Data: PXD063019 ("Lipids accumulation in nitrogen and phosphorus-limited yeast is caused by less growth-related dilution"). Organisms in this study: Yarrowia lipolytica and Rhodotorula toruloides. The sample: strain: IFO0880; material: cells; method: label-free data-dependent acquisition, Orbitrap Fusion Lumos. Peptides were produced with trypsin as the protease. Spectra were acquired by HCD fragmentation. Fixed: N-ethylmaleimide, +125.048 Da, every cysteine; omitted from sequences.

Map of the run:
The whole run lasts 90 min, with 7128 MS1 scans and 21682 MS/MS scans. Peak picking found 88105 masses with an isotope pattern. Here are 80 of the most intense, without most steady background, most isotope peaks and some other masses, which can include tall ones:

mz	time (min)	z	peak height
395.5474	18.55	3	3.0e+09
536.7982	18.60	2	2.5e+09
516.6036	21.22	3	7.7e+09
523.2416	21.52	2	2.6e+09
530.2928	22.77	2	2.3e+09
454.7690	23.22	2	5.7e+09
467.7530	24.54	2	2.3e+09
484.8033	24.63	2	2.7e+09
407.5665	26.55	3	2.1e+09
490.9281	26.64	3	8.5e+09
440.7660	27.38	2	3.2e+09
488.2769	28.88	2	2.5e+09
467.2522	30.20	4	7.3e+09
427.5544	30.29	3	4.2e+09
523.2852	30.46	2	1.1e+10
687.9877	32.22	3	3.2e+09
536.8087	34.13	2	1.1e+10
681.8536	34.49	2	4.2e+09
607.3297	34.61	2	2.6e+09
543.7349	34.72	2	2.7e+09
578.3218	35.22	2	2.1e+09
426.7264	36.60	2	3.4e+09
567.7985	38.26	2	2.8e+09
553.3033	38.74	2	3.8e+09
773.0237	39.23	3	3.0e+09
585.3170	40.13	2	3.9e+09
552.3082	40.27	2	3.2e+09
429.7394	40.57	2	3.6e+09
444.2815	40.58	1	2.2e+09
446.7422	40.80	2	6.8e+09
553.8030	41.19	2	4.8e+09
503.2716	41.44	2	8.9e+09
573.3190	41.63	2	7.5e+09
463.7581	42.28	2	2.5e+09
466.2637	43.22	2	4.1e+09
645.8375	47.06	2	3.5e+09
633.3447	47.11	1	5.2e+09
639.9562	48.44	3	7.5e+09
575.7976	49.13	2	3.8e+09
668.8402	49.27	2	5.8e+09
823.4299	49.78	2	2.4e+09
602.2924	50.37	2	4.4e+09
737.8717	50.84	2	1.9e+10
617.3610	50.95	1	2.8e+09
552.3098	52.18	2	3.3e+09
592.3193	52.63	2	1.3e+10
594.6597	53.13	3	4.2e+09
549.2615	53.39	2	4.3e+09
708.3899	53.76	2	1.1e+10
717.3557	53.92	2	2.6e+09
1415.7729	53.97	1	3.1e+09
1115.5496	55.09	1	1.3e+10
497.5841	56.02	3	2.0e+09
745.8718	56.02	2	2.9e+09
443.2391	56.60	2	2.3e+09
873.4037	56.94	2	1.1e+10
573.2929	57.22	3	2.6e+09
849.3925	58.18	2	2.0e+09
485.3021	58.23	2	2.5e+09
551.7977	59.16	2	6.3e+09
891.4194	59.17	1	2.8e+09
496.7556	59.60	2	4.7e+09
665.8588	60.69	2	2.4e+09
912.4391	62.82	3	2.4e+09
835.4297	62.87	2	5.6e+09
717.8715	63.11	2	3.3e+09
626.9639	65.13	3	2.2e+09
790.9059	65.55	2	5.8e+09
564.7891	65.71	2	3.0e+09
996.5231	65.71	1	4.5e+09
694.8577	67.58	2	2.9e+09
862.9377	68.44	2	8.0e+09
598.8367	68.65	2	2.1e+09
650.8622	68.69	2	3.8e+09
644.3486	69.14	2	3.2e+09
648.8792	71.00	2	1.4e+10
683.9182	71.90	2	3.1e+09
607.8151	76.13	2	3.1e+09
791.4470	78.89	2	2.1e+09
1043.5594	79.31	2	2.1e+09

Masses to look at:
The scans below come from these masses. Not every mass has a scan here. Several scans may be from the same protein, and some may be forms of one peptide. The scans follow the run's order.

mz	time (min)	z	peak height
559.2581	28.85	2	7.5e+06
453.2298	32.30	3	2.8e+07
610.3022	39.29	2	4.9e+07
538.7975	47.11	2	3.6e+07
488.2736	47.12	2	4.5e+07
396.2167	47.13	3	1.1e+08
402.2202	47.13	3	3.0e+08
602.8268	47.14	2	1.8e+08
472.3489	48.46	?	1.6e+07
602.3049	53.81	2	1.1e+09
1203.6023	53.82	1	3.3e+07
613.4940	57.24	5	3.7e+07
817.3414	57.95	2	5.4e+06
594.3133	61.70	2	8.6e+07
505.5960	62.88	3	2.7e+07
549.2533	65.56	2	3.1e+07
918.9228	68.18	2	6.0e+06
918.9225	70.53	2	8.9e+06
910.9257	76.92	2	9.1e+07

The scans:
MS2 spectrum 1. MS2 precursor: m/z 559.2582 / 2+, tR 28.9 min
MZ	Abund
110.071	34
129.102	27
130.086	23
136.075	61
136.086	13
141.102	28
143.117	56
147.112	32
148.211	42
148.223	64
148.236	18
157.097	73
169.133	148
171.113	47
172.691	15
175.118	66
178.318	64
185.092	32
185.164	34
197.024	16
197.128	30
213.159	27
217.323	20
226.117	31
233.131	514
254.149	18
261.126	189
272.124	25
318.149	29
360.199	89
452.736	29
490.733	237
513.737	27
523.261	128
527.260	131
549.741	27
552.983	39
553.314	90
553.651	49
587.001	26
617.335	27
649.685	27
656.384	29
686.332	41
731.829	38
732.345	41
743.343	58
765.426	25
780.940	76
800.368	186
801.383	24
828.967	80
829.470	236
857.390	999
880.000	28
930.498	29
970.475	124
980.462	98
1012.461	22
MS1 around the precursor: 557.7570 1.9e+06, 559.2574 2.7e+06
Possible identities:
1) M(+15.99)LGGGYYGQR (near certain, 99%)
From: assimilatory sulfite reductase (NADPH) (FGENESH: predicted gene_1.333, A0A0K3C730)
Fragment matches: 175.118: y1 | 360.199: y3 | 523.261: y4 | 686.332: y5 | 743.343: y6 | 800.368: y7 | 857.390: y8 | 970.475: y9 | 261.126: b2 | 318.149: b3 | 197.128: b2-CH4SO | 254.149: b3-CH4SO | 233.131: a2 | 527.260: precursor-CH4SO++ | 143.117: internal LG-CO | 171.113: internal LG | 136.075: Y immonium

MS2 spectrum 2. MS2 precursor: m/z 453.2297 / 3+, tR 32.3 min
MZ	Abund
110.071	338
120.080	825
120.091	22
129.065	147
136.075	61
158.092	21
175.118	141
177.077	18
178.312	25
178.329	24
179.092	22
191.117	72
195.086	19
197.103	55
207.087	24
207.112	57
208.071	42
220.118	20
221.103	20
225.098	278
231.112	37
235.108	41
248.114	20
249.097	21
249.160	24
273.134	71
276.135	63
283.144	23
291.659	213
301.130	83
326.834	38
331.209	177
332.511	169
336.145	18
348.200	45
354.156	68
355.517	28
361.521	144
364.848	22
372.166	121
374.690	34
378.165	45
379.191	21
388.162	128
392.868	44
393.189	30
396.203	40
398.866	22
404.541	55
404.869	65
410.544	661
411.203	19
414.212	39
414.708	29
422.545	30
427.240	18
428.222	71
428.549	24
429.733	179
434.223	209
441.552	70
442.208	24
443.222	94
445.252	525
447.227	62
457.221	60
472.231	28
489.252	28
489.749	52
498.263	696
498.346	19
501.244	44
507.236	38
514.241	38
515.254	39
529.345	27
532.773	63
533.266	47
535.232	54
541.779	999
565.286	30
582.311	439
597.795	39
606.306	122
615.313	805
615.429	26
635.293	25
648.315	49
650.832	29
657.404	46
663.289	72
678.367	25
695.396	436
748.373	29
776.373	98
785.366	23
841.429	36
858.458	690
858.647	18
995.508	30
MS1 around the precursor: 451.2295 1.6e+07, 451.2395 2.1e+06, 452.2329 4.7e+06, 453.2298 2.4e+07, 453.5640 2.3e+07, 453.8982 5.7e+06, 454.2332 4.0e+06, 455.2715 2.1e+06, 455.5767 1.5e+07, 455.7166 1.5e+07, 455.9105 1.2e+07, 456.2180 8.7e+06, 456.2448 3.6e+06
Possible identities:
1) GAFSHYLHNGVR (near certain, 99%)
From: Cytochrome b-c1 complex subunit 8 (FGENESH: predicted gene_3.197, A0A061B7C7)
Fragment matches: 175.118: y1 | 331.209: y3 | 445.252: y4 | 582.311: y5 | 291.659: y5++ | 695.396: y6 | 348.200: y6++ | 858.458: y7 | 429.733: y7++ | 498.263: y8++ | 541.779: y9++ | 361.521: y9+++ | 615.313: y10++ | 410.544: y10+++ | 650.832: y11++ | 434.223: y11+++ | 129.065: b2 | 276.135: b3 | 663.289: b6 | 776.373: b7 | 457.221: b8++ | 514.241: b9++ | 158.092: y1-NH3 | 427.240: y4-H2O | 428.222: y4-NH3 | 565.286: y5-NH3 | 283.144: y5-NH3++ | 678.367: y6-NH3 | 841.429: y7-NH3 | 489.749: y8-NH3++ | 532.773: y9-H2O++ | 533.266: y9-NH3++ | 606.306: y10-H2O++ | 635.293: a6 | 748.373: a7 | 447.227: precursor-H2O+++ | 197.103: internal SH-CO | 207.087: internal SH-H2O | 207.112: internal FS-CO | 225.098: internal SH | 235.108: internal FS | 273.134: internal HY-CO | 301.130: internal HY | 354.156: internal FSH-H2O | 372.166: internal FSH | 388.162: internal SHY | 414.212: internal HYL | 501.244: internal SHYL | 535.232: internal FSHY | 110.071: H immonium | 120.080: F immonium | 136.075: Y immonium

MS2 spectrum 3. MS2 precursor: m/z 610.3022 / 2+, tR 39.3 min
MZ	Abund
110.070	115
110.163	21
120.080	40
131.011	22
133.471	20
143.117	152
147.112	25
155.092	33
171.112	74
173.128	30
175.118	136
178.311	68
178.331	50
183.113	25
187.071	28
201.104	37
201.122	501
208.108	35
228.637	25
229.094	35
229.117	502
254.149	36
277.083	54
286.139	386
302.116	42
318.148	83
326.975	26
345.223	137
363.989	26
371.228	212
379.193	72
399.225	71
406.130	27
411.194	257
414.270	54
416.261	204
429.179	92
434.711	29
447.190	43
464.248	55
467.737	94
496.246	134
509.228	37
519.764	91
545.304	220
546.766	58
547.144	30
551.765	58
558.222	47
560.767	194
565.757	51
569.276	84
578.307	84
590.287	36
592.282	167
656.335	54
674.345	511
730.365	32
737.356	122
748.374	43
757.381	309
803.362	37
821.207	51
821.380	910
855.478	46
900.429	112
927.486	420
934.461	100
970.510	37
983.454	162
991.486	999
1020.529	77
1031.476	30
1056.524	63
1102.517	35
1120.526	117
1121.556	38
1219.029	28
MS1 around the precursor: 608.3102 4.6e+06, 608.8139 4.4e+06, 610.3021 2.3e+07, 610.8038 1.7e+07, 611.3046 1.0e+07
Possible identities:
1) VEGIM(+15.99)EEAGLR (near certain, 99%)
From: assimilatory sulfite reductase (NADPH) (FGENESH: predicted gene_1.333, A0A0K3C730)
Fragment matches: 175.118: y1 | 345.223: y3 | 416.261: y4 | 545.304: y5 | 674.345: y6 | 821.380: y7 | 411.194: y7++ | 934.461: y8 | 467.737: y8++ | 991.486: y9 | 496.246: y9++ | 1120.526: y10 | 560.767: y10++ | 229.117: b2 | 286.139: b3 | 399.225: b4 | 656.335: y6-H2O | 757.381: y7-CH4SO | 379.193: y7-CH4SO++ | 927.486: y9-CH4SO | 464.248: y9-CH4SO++ | 1056.524: y10-CH4SO | 1102.517: y10-H2O | 551.765: y10-H2O++ | 201.122: a2 | 371.228: a4 | 143.117: internal GI-CO | 171.112: internal GI | 187.071: internal EG | 277.083: internal M(+15.99)E | 318.148: internal GIM(+15.99) | 406.130: internal M(+15.99)EE | 447.190: internal EGIM(+15.99)

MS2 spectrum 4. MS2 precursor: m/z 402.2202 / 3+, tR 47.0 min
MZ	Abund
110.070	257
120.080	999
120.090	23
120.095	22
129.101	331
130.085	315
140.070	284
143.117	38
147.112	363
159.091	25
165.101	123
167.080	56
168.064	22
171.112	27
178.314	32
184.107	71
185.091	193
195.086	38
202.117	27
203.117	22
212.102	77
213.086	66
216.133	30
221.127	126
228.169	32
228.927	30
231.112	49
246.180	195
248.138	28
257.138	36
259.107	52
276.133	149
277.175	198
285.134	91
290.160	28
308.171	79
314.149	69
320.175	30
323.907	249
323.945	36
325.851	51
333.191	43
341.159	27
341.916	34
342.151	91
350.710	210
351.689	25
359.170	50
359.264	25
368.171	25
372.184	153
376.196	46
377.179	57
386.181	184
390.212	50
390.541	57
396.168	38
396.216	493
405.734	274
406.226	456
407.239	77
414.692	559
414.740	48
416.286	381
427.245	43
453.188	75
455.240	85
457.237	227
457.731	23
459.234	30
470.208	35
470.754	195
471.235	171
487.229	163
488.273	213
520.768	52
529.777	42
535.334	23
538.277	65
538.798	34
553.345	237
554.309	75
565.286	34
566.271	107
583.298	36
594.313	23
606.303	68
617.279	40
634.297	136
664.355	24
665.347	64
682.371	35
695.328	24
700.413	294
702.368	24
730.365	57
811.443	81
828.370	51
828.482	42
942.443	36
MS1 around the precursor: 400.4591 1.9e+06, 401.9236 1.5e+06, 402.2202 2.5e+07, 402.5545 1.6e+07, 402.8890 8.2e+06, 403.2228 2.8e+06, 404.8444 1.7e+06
Possible identities:
1) QTFQFHGIVK (near certain, 99%)
From: assimilatory sulfite reductase (NADPH) (FGENESH: predicted gene_1.333, A0A0K3C730)
Fragment matches: 147.112: y1 | 246.180: y2 | 359.264: y3 | 416.286: y4 | 553.345: y5 | 277.175: y5++ | 700.413: y6 | 350.710: y6++ | 414.740: y7++ | 488.273: y8++ | 325.851: y8+++ | 538.798: y9++ | 377.179: b3 | 529.777: b9++ | 129.101: y1-H2O | 130.085: y1-NH3 | 228.169: y2-H2O | 811.443: y7-NH3 | 406.226: y7-NH3++ | 212.102: b2-H2O | 213.086: b2-NH3 | 359.170: b3-H2O | 487.229: b4-H2O | 634.297: b5-H2O | 386.181: b6-H2O++ | 828.370: b7-H2O | 414.692: b7-H2O++ | 942.443: b8-NH3 | 471.235: b8-H2O++ | 520.768: b9-H2O++ | 202.117: a2 | 396.216: precursor-H2O+++ | 143.117: internal GI-CO | 171.112: internal GI | 195.086: internal HG | 248.138: internal FQ-CO | 257.138: internal FH-CO | 276.133: internal FQ | 285.134: internal FH | 308.171: internal HGI | 407.239: internal HGIV | 455.240: internal FHGI | 110.070: H immonium | 120.080: F immonium

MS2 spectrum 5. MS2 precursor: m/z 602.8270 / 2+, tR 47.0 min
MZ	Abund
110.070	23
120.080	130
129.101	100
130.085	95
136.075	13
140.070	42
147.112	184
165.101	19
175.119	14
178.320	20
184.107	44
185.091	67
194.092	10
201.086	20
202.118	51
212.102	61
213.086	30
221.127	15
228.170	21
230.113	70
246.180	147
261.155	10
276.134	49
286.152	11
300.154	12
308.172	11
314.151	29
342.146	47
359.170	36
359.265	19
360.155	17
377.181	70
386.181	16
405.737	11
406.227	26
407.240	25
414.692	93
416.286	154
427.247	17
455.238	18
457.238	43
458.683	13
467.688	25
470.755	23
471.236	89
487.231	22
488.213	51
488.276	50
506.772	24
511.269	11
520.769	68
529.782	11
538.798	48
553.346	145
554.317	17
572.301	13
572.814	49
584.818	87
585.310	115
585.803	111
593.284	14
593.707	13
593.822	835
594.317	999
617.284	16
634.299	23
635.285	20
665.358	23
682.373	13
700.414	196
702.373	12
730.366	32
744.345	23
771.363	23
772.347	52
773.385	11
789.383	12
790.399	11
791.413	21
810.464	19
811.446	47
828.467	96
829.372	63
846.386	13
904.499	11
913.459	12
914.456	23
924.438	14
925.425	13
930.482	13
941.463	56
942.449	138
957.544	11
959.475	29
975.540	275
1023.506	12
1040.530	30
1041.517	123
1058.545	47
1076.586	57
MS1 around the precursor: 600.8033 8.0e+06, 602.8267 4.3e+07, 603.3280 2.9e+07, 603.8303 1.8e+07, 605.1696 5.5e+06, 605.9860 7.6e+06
Same neutral mass as scan 4, in a different charge state and at about the same time. The peaks in common include that scan's y1, y2, y3, y4, y5, y6, y8++ and y9++.
Possible identities:
1) QTFQFHGIVK (near certain, 99%)
From: assimilatory sulfite reductase (NADPH) (FGENESH: predicted gene_1.333, A0A0K3C730)
Fragment matches: 147.112: y1 | 246.180: y2 | 359.265: y3 | 416.286: y4 | 553.346: y5 | 700.414: y6 | 828.467: y7 | 975.540: y8 | 488.276: y8++ | 1076.586: y9 | 538.798: y9++ | 230.113: b2 | 377.181: b3 | 846.386: b7 | 959.475: b8 | 1058.545: b9 | 529.782: b9++ | 129.101: y1-H2O | 130.085: y1-NH3 | 228.170: y2-H2O | 811.446: y7-NH3 | 406.227: y7-NH3++ | 212.102: b2-H2O | 213.086: b2-NH3 | 359.170: b3-H2O | 360.155: b3-NH3 | 487.231: b4-H2O | 488.213: b4-NH3 | 634.299: b5-H2O | 635.285: b5-NH3 | 771.363: b6-H2O | 772.347: b6-NH3 | 386.181: b6-H2O++ | 829.372: b7-NH3 | 414.692: b7-H2O++ | 941.463: b8-H2O | 942.449: b8-NH3 | 471.236: b8-H2O++ | 1040.530: b9-H2O | 1041.517: b9-NH3 | 520.769: b9-H2O++ | 202.118: a2 | 593.822: precursor-H2O++ | 594.317: precursor-NH3++ | 276.134: internal FQ | 308.172: internal HGI | 407.240: internal HGIV | 455.238: internal FHGI | 110.070: H immonium | 120.080: F immonium

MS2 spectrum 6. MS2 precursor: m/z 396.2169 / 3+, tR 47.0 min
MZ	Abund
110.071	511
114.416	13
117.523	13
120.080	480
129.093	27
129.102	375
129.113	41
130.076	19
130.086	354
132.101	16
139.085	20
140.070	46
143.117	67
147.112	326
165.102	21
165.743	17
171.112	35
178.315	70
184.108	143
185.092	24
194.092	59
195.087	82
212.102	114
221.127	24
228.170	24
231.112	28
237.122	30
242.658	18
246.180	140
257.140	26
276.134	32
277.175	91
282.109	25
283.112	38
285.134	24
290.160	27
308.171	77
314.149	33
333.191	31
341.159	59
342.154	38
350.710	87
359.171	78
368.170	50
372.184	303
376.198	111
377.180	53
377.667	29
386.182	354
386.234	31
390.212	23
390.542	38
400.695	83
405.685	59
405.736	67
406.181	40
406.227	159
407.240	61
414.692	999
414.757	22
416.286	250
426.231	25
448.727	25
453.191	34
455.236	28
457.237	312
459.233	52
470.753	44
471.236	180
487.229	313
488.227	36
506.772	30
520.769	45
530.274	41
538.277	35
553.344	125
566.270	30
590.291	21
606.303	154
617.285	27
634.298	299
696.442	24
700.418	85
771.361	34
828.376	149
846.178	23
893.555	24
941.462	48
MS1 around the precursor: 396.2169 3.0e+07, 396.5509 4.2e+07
Against scan 4, this peptide measures about 18.01 Da lighter. Recurring here: that scan's y1, y2, y4, y5, y5++, y6 and y6++. Shifted by that mass, divided by the ion's charge: scan 4's b3 to 359.171, b9++ to 520.769.
Possible identities:
1) QT(-18.01)FQFHGIVK (very likely, 85%)
From: assimilatory sulfite reductase (NADPH) (FGENESH: predicted gene_1.333, A0A0K3C730)
Fragment matches: 147.112: y1 | 246.180: y2 | 416.286: y4 | 553.344: y5 | 277.175: y5++ | 700.418: y6 | 350.710: y6++ | 212.102: b2 | 359.171: b3 | 487.229: b4 | 634.298: b5 | 771.361: b6 | 386.182: b6++ | 828.376: b7 | 414.692: b7++ | 941.462: b8 | 471.236: b8++ | 520.769: b9++ | 129.102: y1-H2O | 130.086: y1-NH3 | 228.170: y2-H2O | 406.227: y7-NH3++ | 194.092: b2-H2O | 341.159: b3-H2O | 377.180: b6-H2O++ | 377.667: b6-NH3++ | 405.685: b7-H2O++ | 406.181: b7-NH3++ | 184.108: a2 | 459.233: a4 | 606.303: a5 | 390.212: precursor-H2O+++ | 390.542: precursor-NH3+++ | 143.117: internal GI-CO | 171.112: internal GI | 195.087: internal HG | 231.112: internal T(-18.01)F | 257.140: internal FH-CO | 276.134: internal FQ | 285.134: internal FH | 308.171: internal HGI | 342.154: internal FHG | 407.240: internal HGIV | 455.236: internal FHGI | 110.071: H immonium | 120.080: F immonium

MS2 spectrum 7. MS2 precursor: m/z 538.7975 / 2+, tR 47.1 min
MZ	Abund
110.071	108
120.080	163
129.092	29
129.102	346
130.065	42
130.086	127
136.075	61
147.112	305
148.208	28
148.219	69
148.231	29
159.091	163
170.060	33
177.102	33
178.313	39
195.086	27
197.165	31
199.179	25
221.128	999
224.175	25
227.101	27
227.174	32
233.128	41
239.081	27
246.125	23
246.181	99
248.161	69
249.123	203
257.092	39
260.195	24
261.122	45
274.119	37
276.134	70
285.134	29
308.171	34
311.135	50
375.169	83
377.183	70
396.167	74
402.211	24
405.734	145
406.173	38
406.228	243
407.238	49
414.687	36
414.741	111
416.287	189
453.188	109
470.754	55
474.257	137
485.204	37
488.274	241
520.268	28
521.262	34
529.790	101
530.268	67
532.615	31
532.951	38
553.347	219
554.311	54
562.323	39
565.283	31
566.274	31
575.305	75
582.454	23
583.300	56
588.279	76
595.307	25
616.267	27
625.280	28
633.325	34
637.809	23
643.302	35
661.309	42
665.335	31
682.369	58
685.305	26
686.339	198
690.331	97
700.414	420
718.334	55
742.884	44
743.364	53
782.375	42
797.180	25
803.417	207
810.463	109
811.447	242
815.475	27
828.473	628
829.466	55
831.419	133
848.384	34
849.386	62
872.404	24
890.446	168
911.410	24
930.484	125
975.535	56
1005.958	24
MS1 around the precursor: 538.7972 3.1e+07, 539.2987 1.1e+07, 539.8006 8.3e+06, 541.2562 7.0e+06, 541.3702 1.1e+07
Relative to scan 4, this peptide measures about 128.06 Da lighter. The two peak together, so the shorter may have broken off the longer in the ion source. The peaks in common include that scan's y1, y2, y4, y5, y6, y7++ and y8++. Moved by the same mass: scan 4's b3 to 249.123 (b2 here).
Possible identities:
1) TFQFHGIVK (near certain, 99%)
From: assimilatory sulfite reductase (NADPH) (FGENESH: predicted gene_1.333, A0A0K3C730)
Fragment matches: 147.112: y1 | 246.181: y2 | 416.287: y4 | 553.347: y5 | 700.414: y6 | 828.473: y7 | 414.741: y7++ | 975.535: y8 | 488.274: y8++ | 249.123: b2 | 377.183: b3 | 661.309: b5 | 718.334: b6 | 831.419: b7 | 930.484: b8 | 129.102: y1-H2O | 130.086: y1-NH3 | 811.447: y7-NH3 | 406.228: y7-NH3++ | 643.302: b5-H2O | 221.128: a2 | 690.331: a6 | 803.417: a7 | 529.790: precursor-H2O++ | 195.086: internal HG | 276.134: internal FQ | 285.134: internal FH | 308.171: internal HGI | 407.238: internal HGIV | 110.071: H immonium | 120.080: F immonium

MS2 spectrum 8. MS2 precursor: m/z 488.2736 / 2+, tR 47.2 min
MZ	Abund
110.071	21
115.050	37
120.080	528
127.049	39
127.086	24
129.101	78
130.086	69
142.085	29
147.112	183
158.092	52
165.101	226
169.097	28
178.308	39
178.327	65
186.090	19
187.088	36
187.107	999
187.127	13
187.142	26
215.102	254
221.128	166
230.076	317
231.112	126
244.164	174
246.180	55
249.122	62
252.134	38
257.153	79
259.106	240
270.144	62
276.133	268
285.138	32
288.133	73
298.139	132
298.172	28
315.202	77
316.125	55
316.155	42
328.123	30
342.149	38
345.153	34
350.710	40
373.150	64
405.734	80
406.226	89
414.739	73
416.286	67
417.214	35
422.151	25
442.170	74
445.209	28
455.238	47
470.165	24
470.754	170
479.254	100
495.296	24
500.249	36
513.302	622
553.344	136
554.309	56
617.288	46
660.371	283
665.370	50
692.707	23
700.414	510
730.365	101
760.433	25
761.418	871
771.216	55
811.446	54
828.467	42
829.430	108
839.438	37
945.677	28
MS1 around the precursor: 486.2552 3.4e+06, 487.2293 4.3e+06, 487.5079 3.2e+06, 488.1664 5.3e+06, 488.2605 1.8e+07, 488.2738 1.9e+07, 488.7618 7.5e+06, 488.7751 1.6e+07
Compared with scan 7, the neutral mass is about 101.05 Da lighter. The two peak together, so the shorter may have broken off the longer in the ion source. Recurring here: scan 7's y1, y2, y4, y5, y6, y7 and y7++. Moved by the same mass: that scan's b3 to 276.133 (b2 here), b7 to 730.365 (b6 here), b8 to 829.430 (b7 here).
Possible identities:
1) FQFHGIVK (near certain, 99%)
From: assimilatory sulfite reductase (NADPH) (FGENESH: predicted gene_1.333, A0A0K3C730)
Fragment matches: 147.112: y1 | 246.180: y2 | 416.286: y4 | 553.344: y5 | 700.414: y6 | 350.710: y6++ | 828.467: y7 | 414.739: y7++ | 276.133: b2 | 730.365: b6 | 829.430: b7 | 129.101: y1-H2O | 130.086: y1-NH3 | 811.446: y7-NH3 | 406.226: y7-NH3++ | 259.106: b2-NH3 | 455.238: internal FHGI | 110.071: H immonium | 120.080: F immonium

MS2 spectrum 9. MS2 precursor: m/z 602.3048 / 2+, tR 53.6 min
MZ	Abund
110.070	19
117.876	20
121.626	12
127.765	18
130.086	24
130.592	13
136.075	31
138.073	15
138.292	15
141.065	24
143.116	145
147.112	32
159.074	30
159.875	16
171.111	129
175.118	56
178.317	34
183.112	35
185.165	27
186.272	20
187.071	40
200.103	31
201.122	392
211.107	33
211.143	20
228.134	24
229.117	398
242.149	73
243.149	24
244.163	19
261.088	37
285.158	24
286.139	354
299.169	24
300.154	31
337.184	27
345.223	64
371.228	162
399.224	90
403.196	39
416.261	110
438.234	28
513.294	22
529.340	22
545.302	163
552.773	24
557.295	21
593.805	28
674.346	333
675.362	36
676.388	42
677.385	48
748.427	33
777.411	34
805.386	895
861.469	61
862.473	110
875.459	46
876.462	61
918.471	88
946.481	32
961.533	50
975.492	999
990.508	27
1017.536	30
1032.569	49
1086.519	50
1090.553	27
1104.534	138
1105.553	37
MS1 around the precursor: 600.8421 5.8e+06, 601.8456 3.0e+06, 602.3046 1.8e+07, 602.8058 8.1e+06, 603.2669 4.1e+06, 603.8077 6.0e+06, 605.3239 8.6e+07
Relative to scan 3, this peptide measures about 15.99 Da lighter. The peaks in common include that scan's b2, b3, b4, y1, y3, y4, y5 and y6. Moved by the same mass, divided by the ion's charge: that scan's y7 to 805.386, y7++ to 403.196, y8 to 918.471, y9 to 975.492, y10 to 1104.534.
Possible identities:
1) VEGIMEEAGLR (near certain, 99%)
From: assimilatory sulfite reductase (NADPH) (FGENESH: predicted gene_1.333, A0A0K3C730)
Fragment matches: 175.118: y1 | 345.223: y3 | 416.261: y4 | 545.302: y5 | 674.346: y6 | 805.386: y7 | 403.196: y7++ | 918.471: y8 | 975.492: y9 | 1104.534: y10 | 552.773: y10++ | 229.117: b2 | 286.139: b3 | 399.224: b4 | 1086.519: y10-H2O | 211.107: b2-H2O | 201.122: a2 | 371.228: a4 | 143.116: internal GI-CO | 159.074: internal EG-CO | 171.111: internal GI | 187.071: internal EG | 242.149: internal AGL | 261.088: internal ME | 300.154: internal EGI

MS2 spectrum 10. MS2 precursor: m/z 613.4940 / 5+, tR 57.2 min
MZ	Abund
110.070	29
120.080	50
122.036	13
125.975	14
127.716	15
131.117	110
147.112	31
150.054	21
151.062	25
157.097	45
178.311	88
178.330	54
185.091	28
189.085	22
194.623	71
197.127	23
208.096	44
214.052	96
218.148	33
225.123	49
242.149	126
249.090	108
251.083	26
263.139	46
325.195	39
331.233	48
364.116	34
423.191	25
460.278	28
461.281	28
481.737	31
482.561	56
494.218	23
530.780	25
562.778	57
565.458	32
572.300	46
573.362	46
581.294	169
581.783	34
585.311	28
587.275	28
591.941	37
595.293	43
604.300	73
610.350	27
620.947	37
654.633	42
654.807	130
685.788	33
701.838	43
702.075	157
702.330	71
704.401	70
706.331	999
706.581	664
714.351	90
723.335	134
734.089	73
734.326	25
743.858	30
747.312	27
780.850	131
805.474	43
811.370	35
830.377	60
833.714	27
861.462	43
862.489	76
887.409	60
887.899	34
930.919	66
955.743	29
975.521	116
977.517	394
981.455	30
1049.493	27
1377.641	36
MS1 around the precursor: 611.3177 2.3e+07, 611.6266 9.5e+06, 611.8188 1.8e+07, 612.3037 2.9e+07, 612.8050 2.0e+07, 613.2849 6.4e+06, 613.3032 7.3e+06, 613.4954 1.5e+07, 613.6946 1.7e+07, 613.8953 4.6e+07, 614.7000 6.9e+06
Possible identities:
1) LQPARPYEFTSNVDHFGWQTGEDGRR (very likely, 90%)
From: assimilatory sulfite reductase (NADPH) (FGENESH: predicted gene_1.333, A0A0K3C730)
Fragment matches: 194.623: y3++ | 654.807: y11++ | 723.335: y12++ | 482.561: y12+++ | 780.850: y13++ | 830.377: y14++ | 887.409: y15++ | 591.941: y15+++ | 930.919: y16++ | 620.947: y16+++ | 981.455: y17++ | 654.633: y17+++ | 242.149: b2 | 811.370: b21+++ | 225.123: b2-NH3 | 743.858: b13-NH3++ | 110.070: H immonium | 120.080: F immonium
Another precursor seems to contribute: TM(+15.99)DGVMLELAK, charge 2, m/z 612.30; its peaks: 147.112: y1 | 218.148: y2 | 249.090: b2 | 331.233: y3 | 364.116: b3 | 460.278: y4 | 573.362: y5 | 704.401: y6 | 975.521: y9

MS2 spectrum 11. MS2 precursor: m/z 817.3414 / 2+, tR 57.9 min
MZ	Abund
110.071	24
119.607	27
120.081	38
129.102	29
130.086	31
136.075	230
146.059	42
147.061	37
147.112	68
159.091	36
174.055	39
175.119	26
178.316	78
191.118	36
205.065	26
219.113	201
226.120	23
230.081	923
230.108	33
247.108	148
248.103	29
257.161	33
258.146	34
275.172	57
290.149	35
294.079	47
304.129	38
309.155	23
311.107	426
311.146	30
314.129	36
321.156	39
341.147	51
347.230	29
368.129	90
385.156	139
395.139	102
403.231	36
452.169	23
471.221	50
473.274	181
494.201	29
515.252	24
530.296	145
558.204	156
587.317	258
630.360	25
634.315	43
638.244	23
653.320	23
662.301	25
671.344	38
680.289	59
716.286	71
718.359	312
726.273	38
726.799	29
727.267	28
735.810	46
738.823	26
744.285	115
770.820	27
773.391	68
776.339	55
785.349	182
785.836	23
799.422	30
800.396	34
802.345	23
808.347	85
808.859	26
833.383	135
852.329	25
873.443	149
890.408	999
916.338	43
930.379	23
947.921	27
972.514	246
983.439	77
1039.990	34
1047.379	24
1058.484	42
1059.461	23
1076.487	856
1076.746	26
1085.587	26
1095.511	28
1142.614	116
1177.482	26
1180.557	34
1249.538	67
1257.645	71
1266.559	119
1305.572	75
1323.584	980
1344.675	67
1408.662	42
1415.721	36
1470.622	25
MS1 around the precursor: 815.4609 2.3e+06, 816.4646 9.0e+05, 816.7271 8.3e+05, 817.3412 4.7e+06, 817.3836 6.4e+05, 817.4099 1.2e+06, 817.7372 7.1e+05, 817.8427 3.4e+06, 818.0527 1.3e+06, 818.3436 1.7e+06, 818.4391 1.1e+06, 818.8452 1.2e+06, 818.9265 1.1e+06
Possible identities:
1) YM(+15.99)GW(+3.99)WGDMGGPTQK (very likely, 90%)
From: Cytochrome b-c1 complex subunit 8 (FGENESH: predicted gene_3.197, A0A061B7C7)
Fragment matches: 147.112: y1 | 275.172: y2 | 473.274: y4 | 530.296: y5 | 587.317: y6 | 718.359: y7 | 833.383: y8 | 890.408: y9 | 1076.487: y10 | 1266.559: y11 | 1323.584: y12 | 662.301: y12++ | 1470.622: y13 | 735.810: y13++ | 311.107: b2 | 368.129: b3 | 558.204: b4 | 744.285: b5 | 916.338: b7 | 1047.379: b8 | 129.102: y1-H2O | 130.086: y1-NH3 | 257.161: y2-H2O | 258.146: y2-NH3 | 1058.484: y10-H2O | 1059.461: y10-NH3 | 1249.538: y11-NH3 | 1305.572: y12-H2O | 247.108: b2-CH4SO | 304.129: b3-CH4SO | 680.289: b5-CH4SO | 726.273: b5-H2O | 852.329: b7-CH4SO | 716.286: a5 | 785.349: precursor-CH4SO++ | 808.347: precursor-H2O++ | 205.065: internal M(+15.99)G | 248.103: internal GW(+3.99) | 395.139: internal M(+15.99)GW(+3.99) | 136.075: Y immonium | 159.091: W immonium

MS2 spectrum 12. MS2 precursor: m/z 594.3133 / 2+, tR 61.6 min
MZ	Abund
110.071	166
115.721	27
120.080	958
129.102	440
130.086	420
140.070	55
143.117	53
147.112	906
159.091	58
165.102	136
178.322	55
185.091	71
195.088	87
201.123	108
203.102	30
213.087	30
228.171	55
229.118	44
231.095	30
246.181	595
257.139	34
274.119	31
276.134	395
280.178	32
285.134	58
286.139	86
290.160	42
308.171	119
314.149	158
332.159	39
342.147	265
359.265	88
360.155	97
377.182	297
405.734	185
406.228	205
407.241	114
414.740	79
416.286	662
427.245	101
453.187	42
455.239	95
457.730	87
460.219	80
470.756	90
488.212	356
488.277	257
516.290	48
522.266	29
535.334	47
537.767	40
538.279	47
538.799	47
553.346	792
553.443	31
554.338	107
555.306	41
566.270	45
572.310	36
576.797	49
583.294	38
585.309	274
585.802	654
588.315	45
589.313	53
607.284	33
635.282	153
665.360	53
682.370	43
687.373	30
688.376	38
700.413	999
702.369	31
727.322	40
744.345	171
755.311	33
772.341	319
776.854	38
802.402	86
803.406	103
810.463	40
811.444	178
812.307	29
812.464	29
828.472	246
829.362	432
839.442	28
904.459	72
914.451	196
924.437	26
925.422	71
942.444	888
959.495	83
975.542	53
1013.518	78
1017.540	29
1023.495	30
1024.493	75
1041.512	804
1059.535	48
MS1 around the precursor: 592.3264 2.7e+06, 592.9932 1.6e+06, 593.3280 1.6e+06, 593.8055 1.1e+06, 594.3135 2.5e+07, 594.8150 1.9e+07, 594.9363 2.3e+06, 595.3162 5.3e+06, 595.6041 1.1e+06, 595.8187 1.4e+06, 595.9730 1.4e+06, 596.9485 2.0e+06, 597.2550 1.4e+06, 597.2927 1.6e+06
Against scan 4, this peptide measures about 17.03 Da lighter. The peaks in common include scan 4's y2, y3, y4, y5, y6, y7++, y8++ and y9++. Shifted by that mass: that scan's b3 to 360.155.
Possible identities:
1) (-17.03)-QTFQFHGIVK (near certain, 99%)
From: assimilatory sulfite reductase (NADPH) (FGENESH: predicted gene_1.333, A0A0K3C730)
Fragment matches: 147.112: y1 | 246.181: y2 | 359.265: y3 | 416.286: y4 | 553.346: y5 | 700.413: y6 | 828.472: y7 | 414.740: y7++ | 975.542: y8 | 488.277: y8++ | 538.799: y9++ | 213.087: b2 | 360.155: b3 | 488.212: b4 | 635.282: b5 | 772.341: b6 | 829.362: b7 | 942.444: b8 | 1041.512: b9 | 129.102: y1-H2O | 130.086: y1-NH3 | 228.171: y2-H2O | 811.444: y7-NH3 | 406.228: y7-NH3++ | 342.147: b3-H2O | 755.311: b6-NH3 | 924.437: b8-H2O | 925.422: b8-NH3 | 1023.495: b9-H2O | 1024.493: b9-NH3 | 185.091: a2 | 332.159: a3 | 460.219: a4 | 607.284: a5 | 744.345: a6 | 914.451: a8 | 1013.518: a9 | 585.309: precursor-H2O++ | 585.802: precursor-NH3++ | 195.088: internal HG | 257.139: internal FH-CO | 276.134: internal FQ | 285.134: internal FH | 308.171: internal HGI | 377.182: internal TFQ | 407.241: internal HGIV | 455.239: internal FHGI | 110.071: H immonium | 120.080: F immonium

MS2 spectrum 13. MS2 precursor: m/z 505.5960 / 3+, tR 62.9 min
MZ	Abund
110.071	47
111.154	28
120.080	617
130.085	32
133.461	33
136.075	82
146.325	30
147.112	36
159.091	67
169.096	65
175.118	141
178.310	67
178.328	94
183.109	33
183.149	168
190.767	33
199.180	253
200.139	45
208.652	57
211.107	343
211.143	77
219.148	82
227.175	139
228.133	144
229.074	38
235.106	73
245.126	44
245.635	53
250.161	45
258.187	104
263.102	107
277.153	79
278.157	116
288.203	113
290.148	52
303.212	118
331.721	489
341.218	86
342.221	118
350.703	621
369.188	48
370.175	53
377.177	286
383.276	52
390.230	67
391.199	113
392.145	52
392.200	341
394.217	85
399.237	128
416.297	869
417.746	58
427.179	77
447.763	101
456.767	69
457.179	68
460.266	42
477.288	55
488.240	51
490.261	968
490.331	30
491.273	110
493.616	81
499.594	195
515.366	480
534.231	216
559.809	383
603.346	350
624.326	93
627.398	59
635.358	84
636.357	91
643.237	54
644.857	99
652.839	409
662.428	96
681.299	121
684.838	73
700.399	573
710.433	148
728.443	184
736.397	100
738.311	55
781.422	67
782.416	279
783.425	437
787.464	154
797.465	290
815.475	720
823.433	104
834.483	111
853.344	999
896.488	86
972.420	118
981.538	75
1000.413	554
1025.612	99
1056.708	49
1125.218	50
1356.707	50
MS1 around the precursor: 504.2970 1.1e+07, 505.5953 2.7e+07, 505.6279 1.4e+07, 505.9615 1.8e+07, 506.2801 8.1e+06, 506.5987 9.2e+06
Possible identities:
1) LD(-18.01)GEHFGDFVIRK (very likely, 90%)
From: assimilatory sulfite reductase (NADPH) (FGENESH: predicted gene_1.333, A0A0K3C730)
Fragment matches: 147.112: y1 | 303.212: y2 | 416.297: y3 | 208.652: y3++ | 515.366: y4 | 258.187: y4++ | 662.428: y5 | 331.721: y5++ | 834.483: y7 | 417.746: y7++ | 981.538: y8 | 491.273: y8++ | 559.809: y9++ | 624.326: y10++ | 652.839: y11++ | 211.107: b2 | 534.231: b5 | 681.299: b6 | 738.311: b7 | 853.344: b8 | 427.179: b8++ | 1000.413: b9 | 684.838: b12++ | 130.085: y1-NH3 | 200.139: y3-NH3++ | 972.420: a9 | 499.594: precursor-H2O+++ | 235.106: internal DF-CO | 263.102: internal DF | 457.179: internal HFGD | 110.071: H immonium | 120.080: F immonium

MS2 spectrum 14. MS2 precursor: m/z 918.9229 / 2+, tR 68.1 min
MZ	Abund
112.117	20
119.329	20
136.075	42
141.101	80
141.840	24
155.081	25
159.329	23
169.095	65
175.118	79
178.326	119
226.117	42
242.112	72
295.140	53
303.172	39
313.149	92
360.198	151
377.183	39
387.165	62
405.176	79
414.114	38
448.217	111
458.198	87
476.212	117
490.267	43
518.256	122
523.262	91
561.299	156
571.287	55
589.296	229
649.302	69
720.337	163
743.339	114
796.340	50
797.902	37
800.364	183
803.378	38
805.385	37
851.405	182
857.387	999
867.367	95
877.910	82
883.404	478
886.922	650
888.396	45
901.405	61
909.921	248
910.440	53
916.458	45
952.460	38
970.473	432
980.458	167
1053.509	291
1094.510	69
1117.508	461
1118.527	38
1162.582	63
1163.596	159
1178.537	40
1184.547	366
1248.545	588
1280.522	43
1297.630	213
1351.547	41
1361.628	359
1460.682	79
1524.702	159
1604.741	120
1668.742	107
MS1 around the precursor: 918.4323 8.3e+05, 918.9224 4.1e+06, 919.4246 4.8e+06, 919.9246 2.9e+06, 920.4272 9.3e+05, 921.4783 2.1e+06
Against scan 1, this peptide measures about 719.33 Da heavier. Shared peaks include scan 1's y1, y3, y4, y6, y7, y8 and y9. Moved by the same mass: scan 1's b2 to 980.458 (b9 here).
Possible identities:
1) APGSYLMM(+15.99)LGGGYYGQR (near certain, 99%)
From: assimilatory sulfite reductase (NADPH) (FGENESH: predicted gene_1.333, A0A0K3C730)
Fragment matches: 175.118: y1 | 303.172: y2 | 360.198: y3 | 523.262: y4 | 743.339: y6 | 800.364: y7 | 857.387: y8 | 970.473: y9 | 1117.508: y10 | 1248.545: y11 | 1361.628: y12 | 1524.702: y13 | 1668.742: y15 | 883.404: y16++ | 169.095: b2 | 226.117: b3 | 313.149: b4 | 476.212: b5 | 589.296: b6 | 720.337: b7 | 867.367: b8 | 980.458: b9 | 1094.510: b11 | 1053.509: y10-CH4SO | 1184.547: y11-CH4SO | 1297.630: y12-CH4SO | 1604.741: y15-CH4SO | 851.405: y16-CH4SO++ | 295.140: b4-H2O | 458.198: b5-H2O | 571.287: b6-H2O | 803.378: b8-CH4SO | 916.458: b9-CH4SO | 141.101: a2 | 448.217: a5 | 561.299: a6 | 952.460: a9 | 886.922: precursor-CH4SO++ | 909.921: precursor-H2O++ | 155.081: internal PG | 242.112: internal PGS | 405.176: internal PGSY | 518.256: internal PGSYL | 649.302: internal PGSYLM | 136.075: Y immonium

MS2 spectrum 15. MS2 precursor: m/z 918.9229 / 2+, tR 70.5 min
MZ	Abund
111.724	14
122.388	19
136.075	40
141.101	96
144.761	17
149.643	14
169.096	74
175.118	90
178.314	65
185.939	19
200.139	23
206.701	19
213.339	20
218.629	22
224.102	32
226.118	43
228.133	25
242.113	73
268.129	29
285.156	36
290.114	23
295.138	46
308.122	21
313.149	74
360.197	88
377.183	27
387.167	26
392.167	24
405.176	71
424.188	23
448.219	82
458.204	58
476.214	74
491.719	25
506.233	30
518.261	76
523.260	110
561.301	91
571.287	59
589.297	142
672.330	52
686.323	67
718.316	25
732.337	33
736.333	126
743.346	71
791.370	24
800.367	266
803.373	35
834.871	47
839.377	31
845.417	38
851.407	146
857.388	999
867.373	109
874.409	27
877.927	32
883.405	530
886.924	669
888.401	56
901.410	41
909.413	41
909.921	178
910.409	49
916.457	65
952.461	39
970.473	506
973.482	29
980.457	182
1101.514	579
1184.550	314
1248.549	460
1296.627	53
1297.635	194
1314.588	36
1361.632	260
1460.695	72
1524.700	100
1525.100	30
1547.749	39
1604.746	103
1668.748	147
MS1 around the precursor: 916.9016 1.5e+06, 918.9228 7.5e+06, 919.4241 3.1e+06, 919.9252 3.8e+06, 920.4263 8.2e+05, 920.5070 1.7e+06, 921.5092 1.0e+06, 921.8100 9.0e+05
Same precursor as scan 14, but 2 min later. A modification may sit on another residue here, which would move the fragments between the two sites. The peaks in common include scan 14's y7, y8, y9, y11, y12, y13, y15 and y16++.
Possible identities:
1) APGSYLM(+15.99)MLGGGYYGQR (near certain, 99%)
From: assimilatory sulfite reductase (NADPH) (FGENESH: predicted gene_1.333, A0A0K3C730)
Fragment matches: 175.118: y1 | 360.197: y3 | 523.260: y4 | 686.323: y5 | 743.346: y6 | 800.367: y7 | 857.388: y8 | 970.473: y9 | 1101.514: y10 | 1248.549: y11 | 1361.632: y12 | 1524.700: y13 | 1668.748: y15 | 834.871: y15++ | 883.405: y16++ | 169.096: b2 | 226.118: b3 | 313.149: b4 | 476.214: b5 | 589.297: b6 | 736.333: b7 | 867.373: b8 | 980.457: b9 | 1314.588: b13 | 506.233: y4-NH3 | 1184.550: y11-CH4SO | 1297.635: y12-CH4SO | 1460.695: y13-CH4SO | 1604.746: y15-CH4SO | 851.407: y16-CH4SO++ | 295.138: b4-H2O | 458.204: b5-H2O | 571.287: b6-H2O | 672.330: b7-CH4SO | 718.316: b7-H2O | 803.373: b8-CH4SO | 916.457: b9-CH4SO | 973.482: b10-CH4SO | 141.101: a2 | 285.156: a4 | 448.219: a5 | 561.301: a6 | 839.377: a8 | 952.461: a9 | 886.924: precursor-CH4SO++ | 909.921: precursor-H2O++ | 910.409: precursor-NH3++ | 224.102: internal PGS-H2O | 228.133: internal LGG | 242.113: internal PGS | 290.114: internal GSY-H2O | 308.122: internal GSY | 392.167: internal LM(+15.99)M | 405.176: internal PGSY | 424.188: internal YLM(+15.99) | 518.261: internal PGSYL | 136.075: Y immonium

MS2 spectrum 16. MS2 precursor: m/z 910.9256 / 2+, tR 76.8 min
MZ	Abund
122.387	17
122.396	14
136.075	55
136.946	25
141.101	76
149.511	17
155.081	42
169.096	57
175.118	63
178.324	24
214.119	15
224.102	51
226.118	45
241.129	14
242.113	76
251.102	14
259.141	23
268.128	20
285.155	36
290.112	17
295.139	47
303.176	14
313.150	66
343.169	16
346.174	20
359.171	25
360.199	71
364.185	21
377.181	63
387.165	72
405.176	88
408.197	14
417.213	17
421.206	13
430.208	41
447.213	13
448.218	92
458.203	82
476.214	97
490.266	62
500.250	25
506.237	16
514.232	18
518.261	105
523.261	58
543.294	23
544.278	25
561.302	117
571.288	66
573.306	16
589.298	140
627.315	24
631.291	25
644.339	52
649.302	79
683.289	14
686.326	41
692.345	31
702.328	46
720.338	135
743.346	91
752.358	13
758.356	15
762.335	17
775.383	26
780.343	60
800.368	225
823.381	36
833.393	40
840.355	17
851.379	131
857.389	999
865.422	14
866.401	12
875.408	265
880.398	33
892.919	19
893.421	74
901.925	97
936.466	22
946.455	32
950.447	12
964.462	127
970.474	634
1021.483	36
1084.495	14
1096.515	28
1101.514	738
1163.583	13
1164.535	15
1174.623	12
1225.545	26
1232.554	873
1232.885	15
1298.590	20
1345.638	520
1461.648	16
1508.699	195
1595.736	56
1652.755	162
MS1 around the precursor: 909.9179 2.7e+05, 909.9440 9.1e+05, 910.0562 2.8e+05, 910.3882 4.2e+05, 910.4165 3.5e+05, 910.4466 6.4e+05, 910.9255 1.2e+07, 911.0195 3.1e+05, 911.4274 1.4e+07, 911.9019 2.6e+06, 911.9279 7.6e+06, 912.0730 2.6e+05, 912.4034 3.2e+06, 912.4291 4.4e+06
Compared with scan 14, this peptide measures about 15.99 Da lighter. Shared peaks include scan 14's y1, y2, y3, y4, y6, y7, y8 and y9. Moved by the same mass: that scan's b8 to 851.379, b9 to 964.462, y10 to 1101.514, y11 to 1232.554, y12 to 1345.638.
Possible identities:
1) APGSYLMMLGGGYYGQR (near certain, 99%)
From: assimilatory sulfite reductase (NADPH) (FGENESH: predicted gene_1.333, A0A0K3C730)
Fragment matches: 175.118: y1 | 303.176: y2 | 360.199: y3 | 523.261: y4 | 686.326: y5 | 743.346: y6 | 800.368: y7 | 857.389: y8 | 970.474: y9 | 1101.514: y10 | 1232.554: y11 | 1345.638: y12 | 1508.699: y13 | 1595.736: y14 | 1652.755: y15 | 875.408: y16++ | 169.096: b2 | 226.118: b3 | 313.150: b4 | 476.214: b5 | 589.298: b6 | 720.338: b7 | 851.379: b8 | 964.462: b9 | 1021.483: b10 | 1298.590: b13 | 1461.648: b14 | 343.169: y3-NH3 | 506.237: y4-NH3 | 840.355: y8-NH3 | 1084.495: y10-NH3 | 866.401: y16-H2O++ | 295.139: b4-H2O | 458.203: b5-H2O | 571.288: b6-H2O | 702.328: b7-H2O | 946.455: b9-H2O | 141.101: a2 | 285.155: a4 | 448.218: a5 | 561.302: a6 | 692.345: a7 | 823.381: a8 | 936.466: a9 | 901.925: precursor-H2O++ | 155.081: internal PG | 224.102: internal PGS-H2O | 242.113: internal PGS | 251.102: internal SY | 346.174: internal SYL-H2O | 364.185: internal SYL | 405.176: internal PGSY | 408.197: internal YLM | 421.206: internal GSYL | 518.261: internal PGSYL | 649.302: internal PGSYLM | 136.075: Y immonium

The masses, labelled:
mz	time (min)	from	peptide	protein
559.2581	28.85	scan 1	M(+15.99)LGGGYYGQR	assimilatory sulfite reductase (NADPH) (A0A0K3C730)
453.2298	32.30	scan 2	GAFSHYLHNGVR	Cytochrome b-c1 complex subunit 8 (A0A061B7C7)
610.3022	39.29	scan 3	VEGIM(+15.99)EEAGLR	assimilatory sulfite reductase (NADPH) (A0A0K3C730)
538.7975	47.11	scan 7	TFQFHGIVK	assimilatory sulfite reductase (NADPH) (A0A0K3C730)
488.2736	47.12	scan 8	FQFHGIVK	assimilatory sulfite reductase (NADPH) (A0A0K3C730)
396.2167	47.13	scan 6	QT(-18.01)FQFHGIVK	assimilatory sulfite reductase (NADPH) (A0A0K3C730)
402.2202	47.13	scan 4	QTFQFHGIVK	assimilatory sulfite reductase (NADPH) (A0A0K3C730)
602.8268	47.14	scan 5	QTFQFHGIVK	assimilatory sulfite reductase (NADPH) (A0A0K3C730)
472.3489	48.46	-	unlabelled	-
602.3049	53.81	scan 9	VEGIMEEAGLR	assimilatory sulfite reductase (NADPH) (A0A0K3C730)
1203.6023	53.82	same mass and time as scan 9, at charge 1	VEGIMEEAGLR	assimilatory sulfite reductase (NADPH) (A0A0K3C730)
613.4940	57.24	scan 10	LQPARPYEFTSNVDHFGWQTGEDGRR	assimilatory sulfite reductase (NADPH) (A0A0K3C730)
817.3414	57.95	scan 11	YM(+15.99)GW(+3.99)WGDMGGPTQK	Cytochrome b-c1 complex subunit 8 (A0A061B7C7)
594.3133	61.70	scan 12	(-17.03)-QTFQFHGIVK	assimilatory sulfite reductase (NADPH) (A0A0K3C730)
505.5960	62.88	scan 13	LD(-18.01)GEHFGDFVIRK	assimilatory sulfite reductase (NADPH) (A0A0K3C730)
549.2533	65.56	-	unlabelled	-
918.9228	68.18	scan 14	APGSYLMM(+15.99)LGGGYYGQR	assimilatory sulfite reductase (NADPH) (A0A0K3C730)
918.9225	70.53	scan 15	APGSYLM(+15.99)MLGGGYYGQR	assimilatory sulfite reductase (NADPH) (A0A0K3C730)
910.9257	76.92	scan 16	APGSYLMMLGGGYYGQR	assimilatory sulfite reductase (NADPH) (A0A0K3C730)

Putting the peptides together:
- Scans 1, 3, 4, 5, 6, 7, 8, 9, 10, 12, 13, 14, 15 and 16: 8 peptides of assimilatory sulfite reductase (NADPH) (FGENESH: predicted gene_1.333, A0A0K3C730). These scans cover residues 1112-1121, 1329-1354, 1457-1467, 1496-1512 and 1542-1554 of its 1573 residues.
- Scans 2 and 11: 2 peptides of Cytochrome b-c1 complex subunit 8 (FGENESH: predicted gene_3.197, A0A061B7C7). These scans cover residues 17-30 and 47-58 of its 100 residues.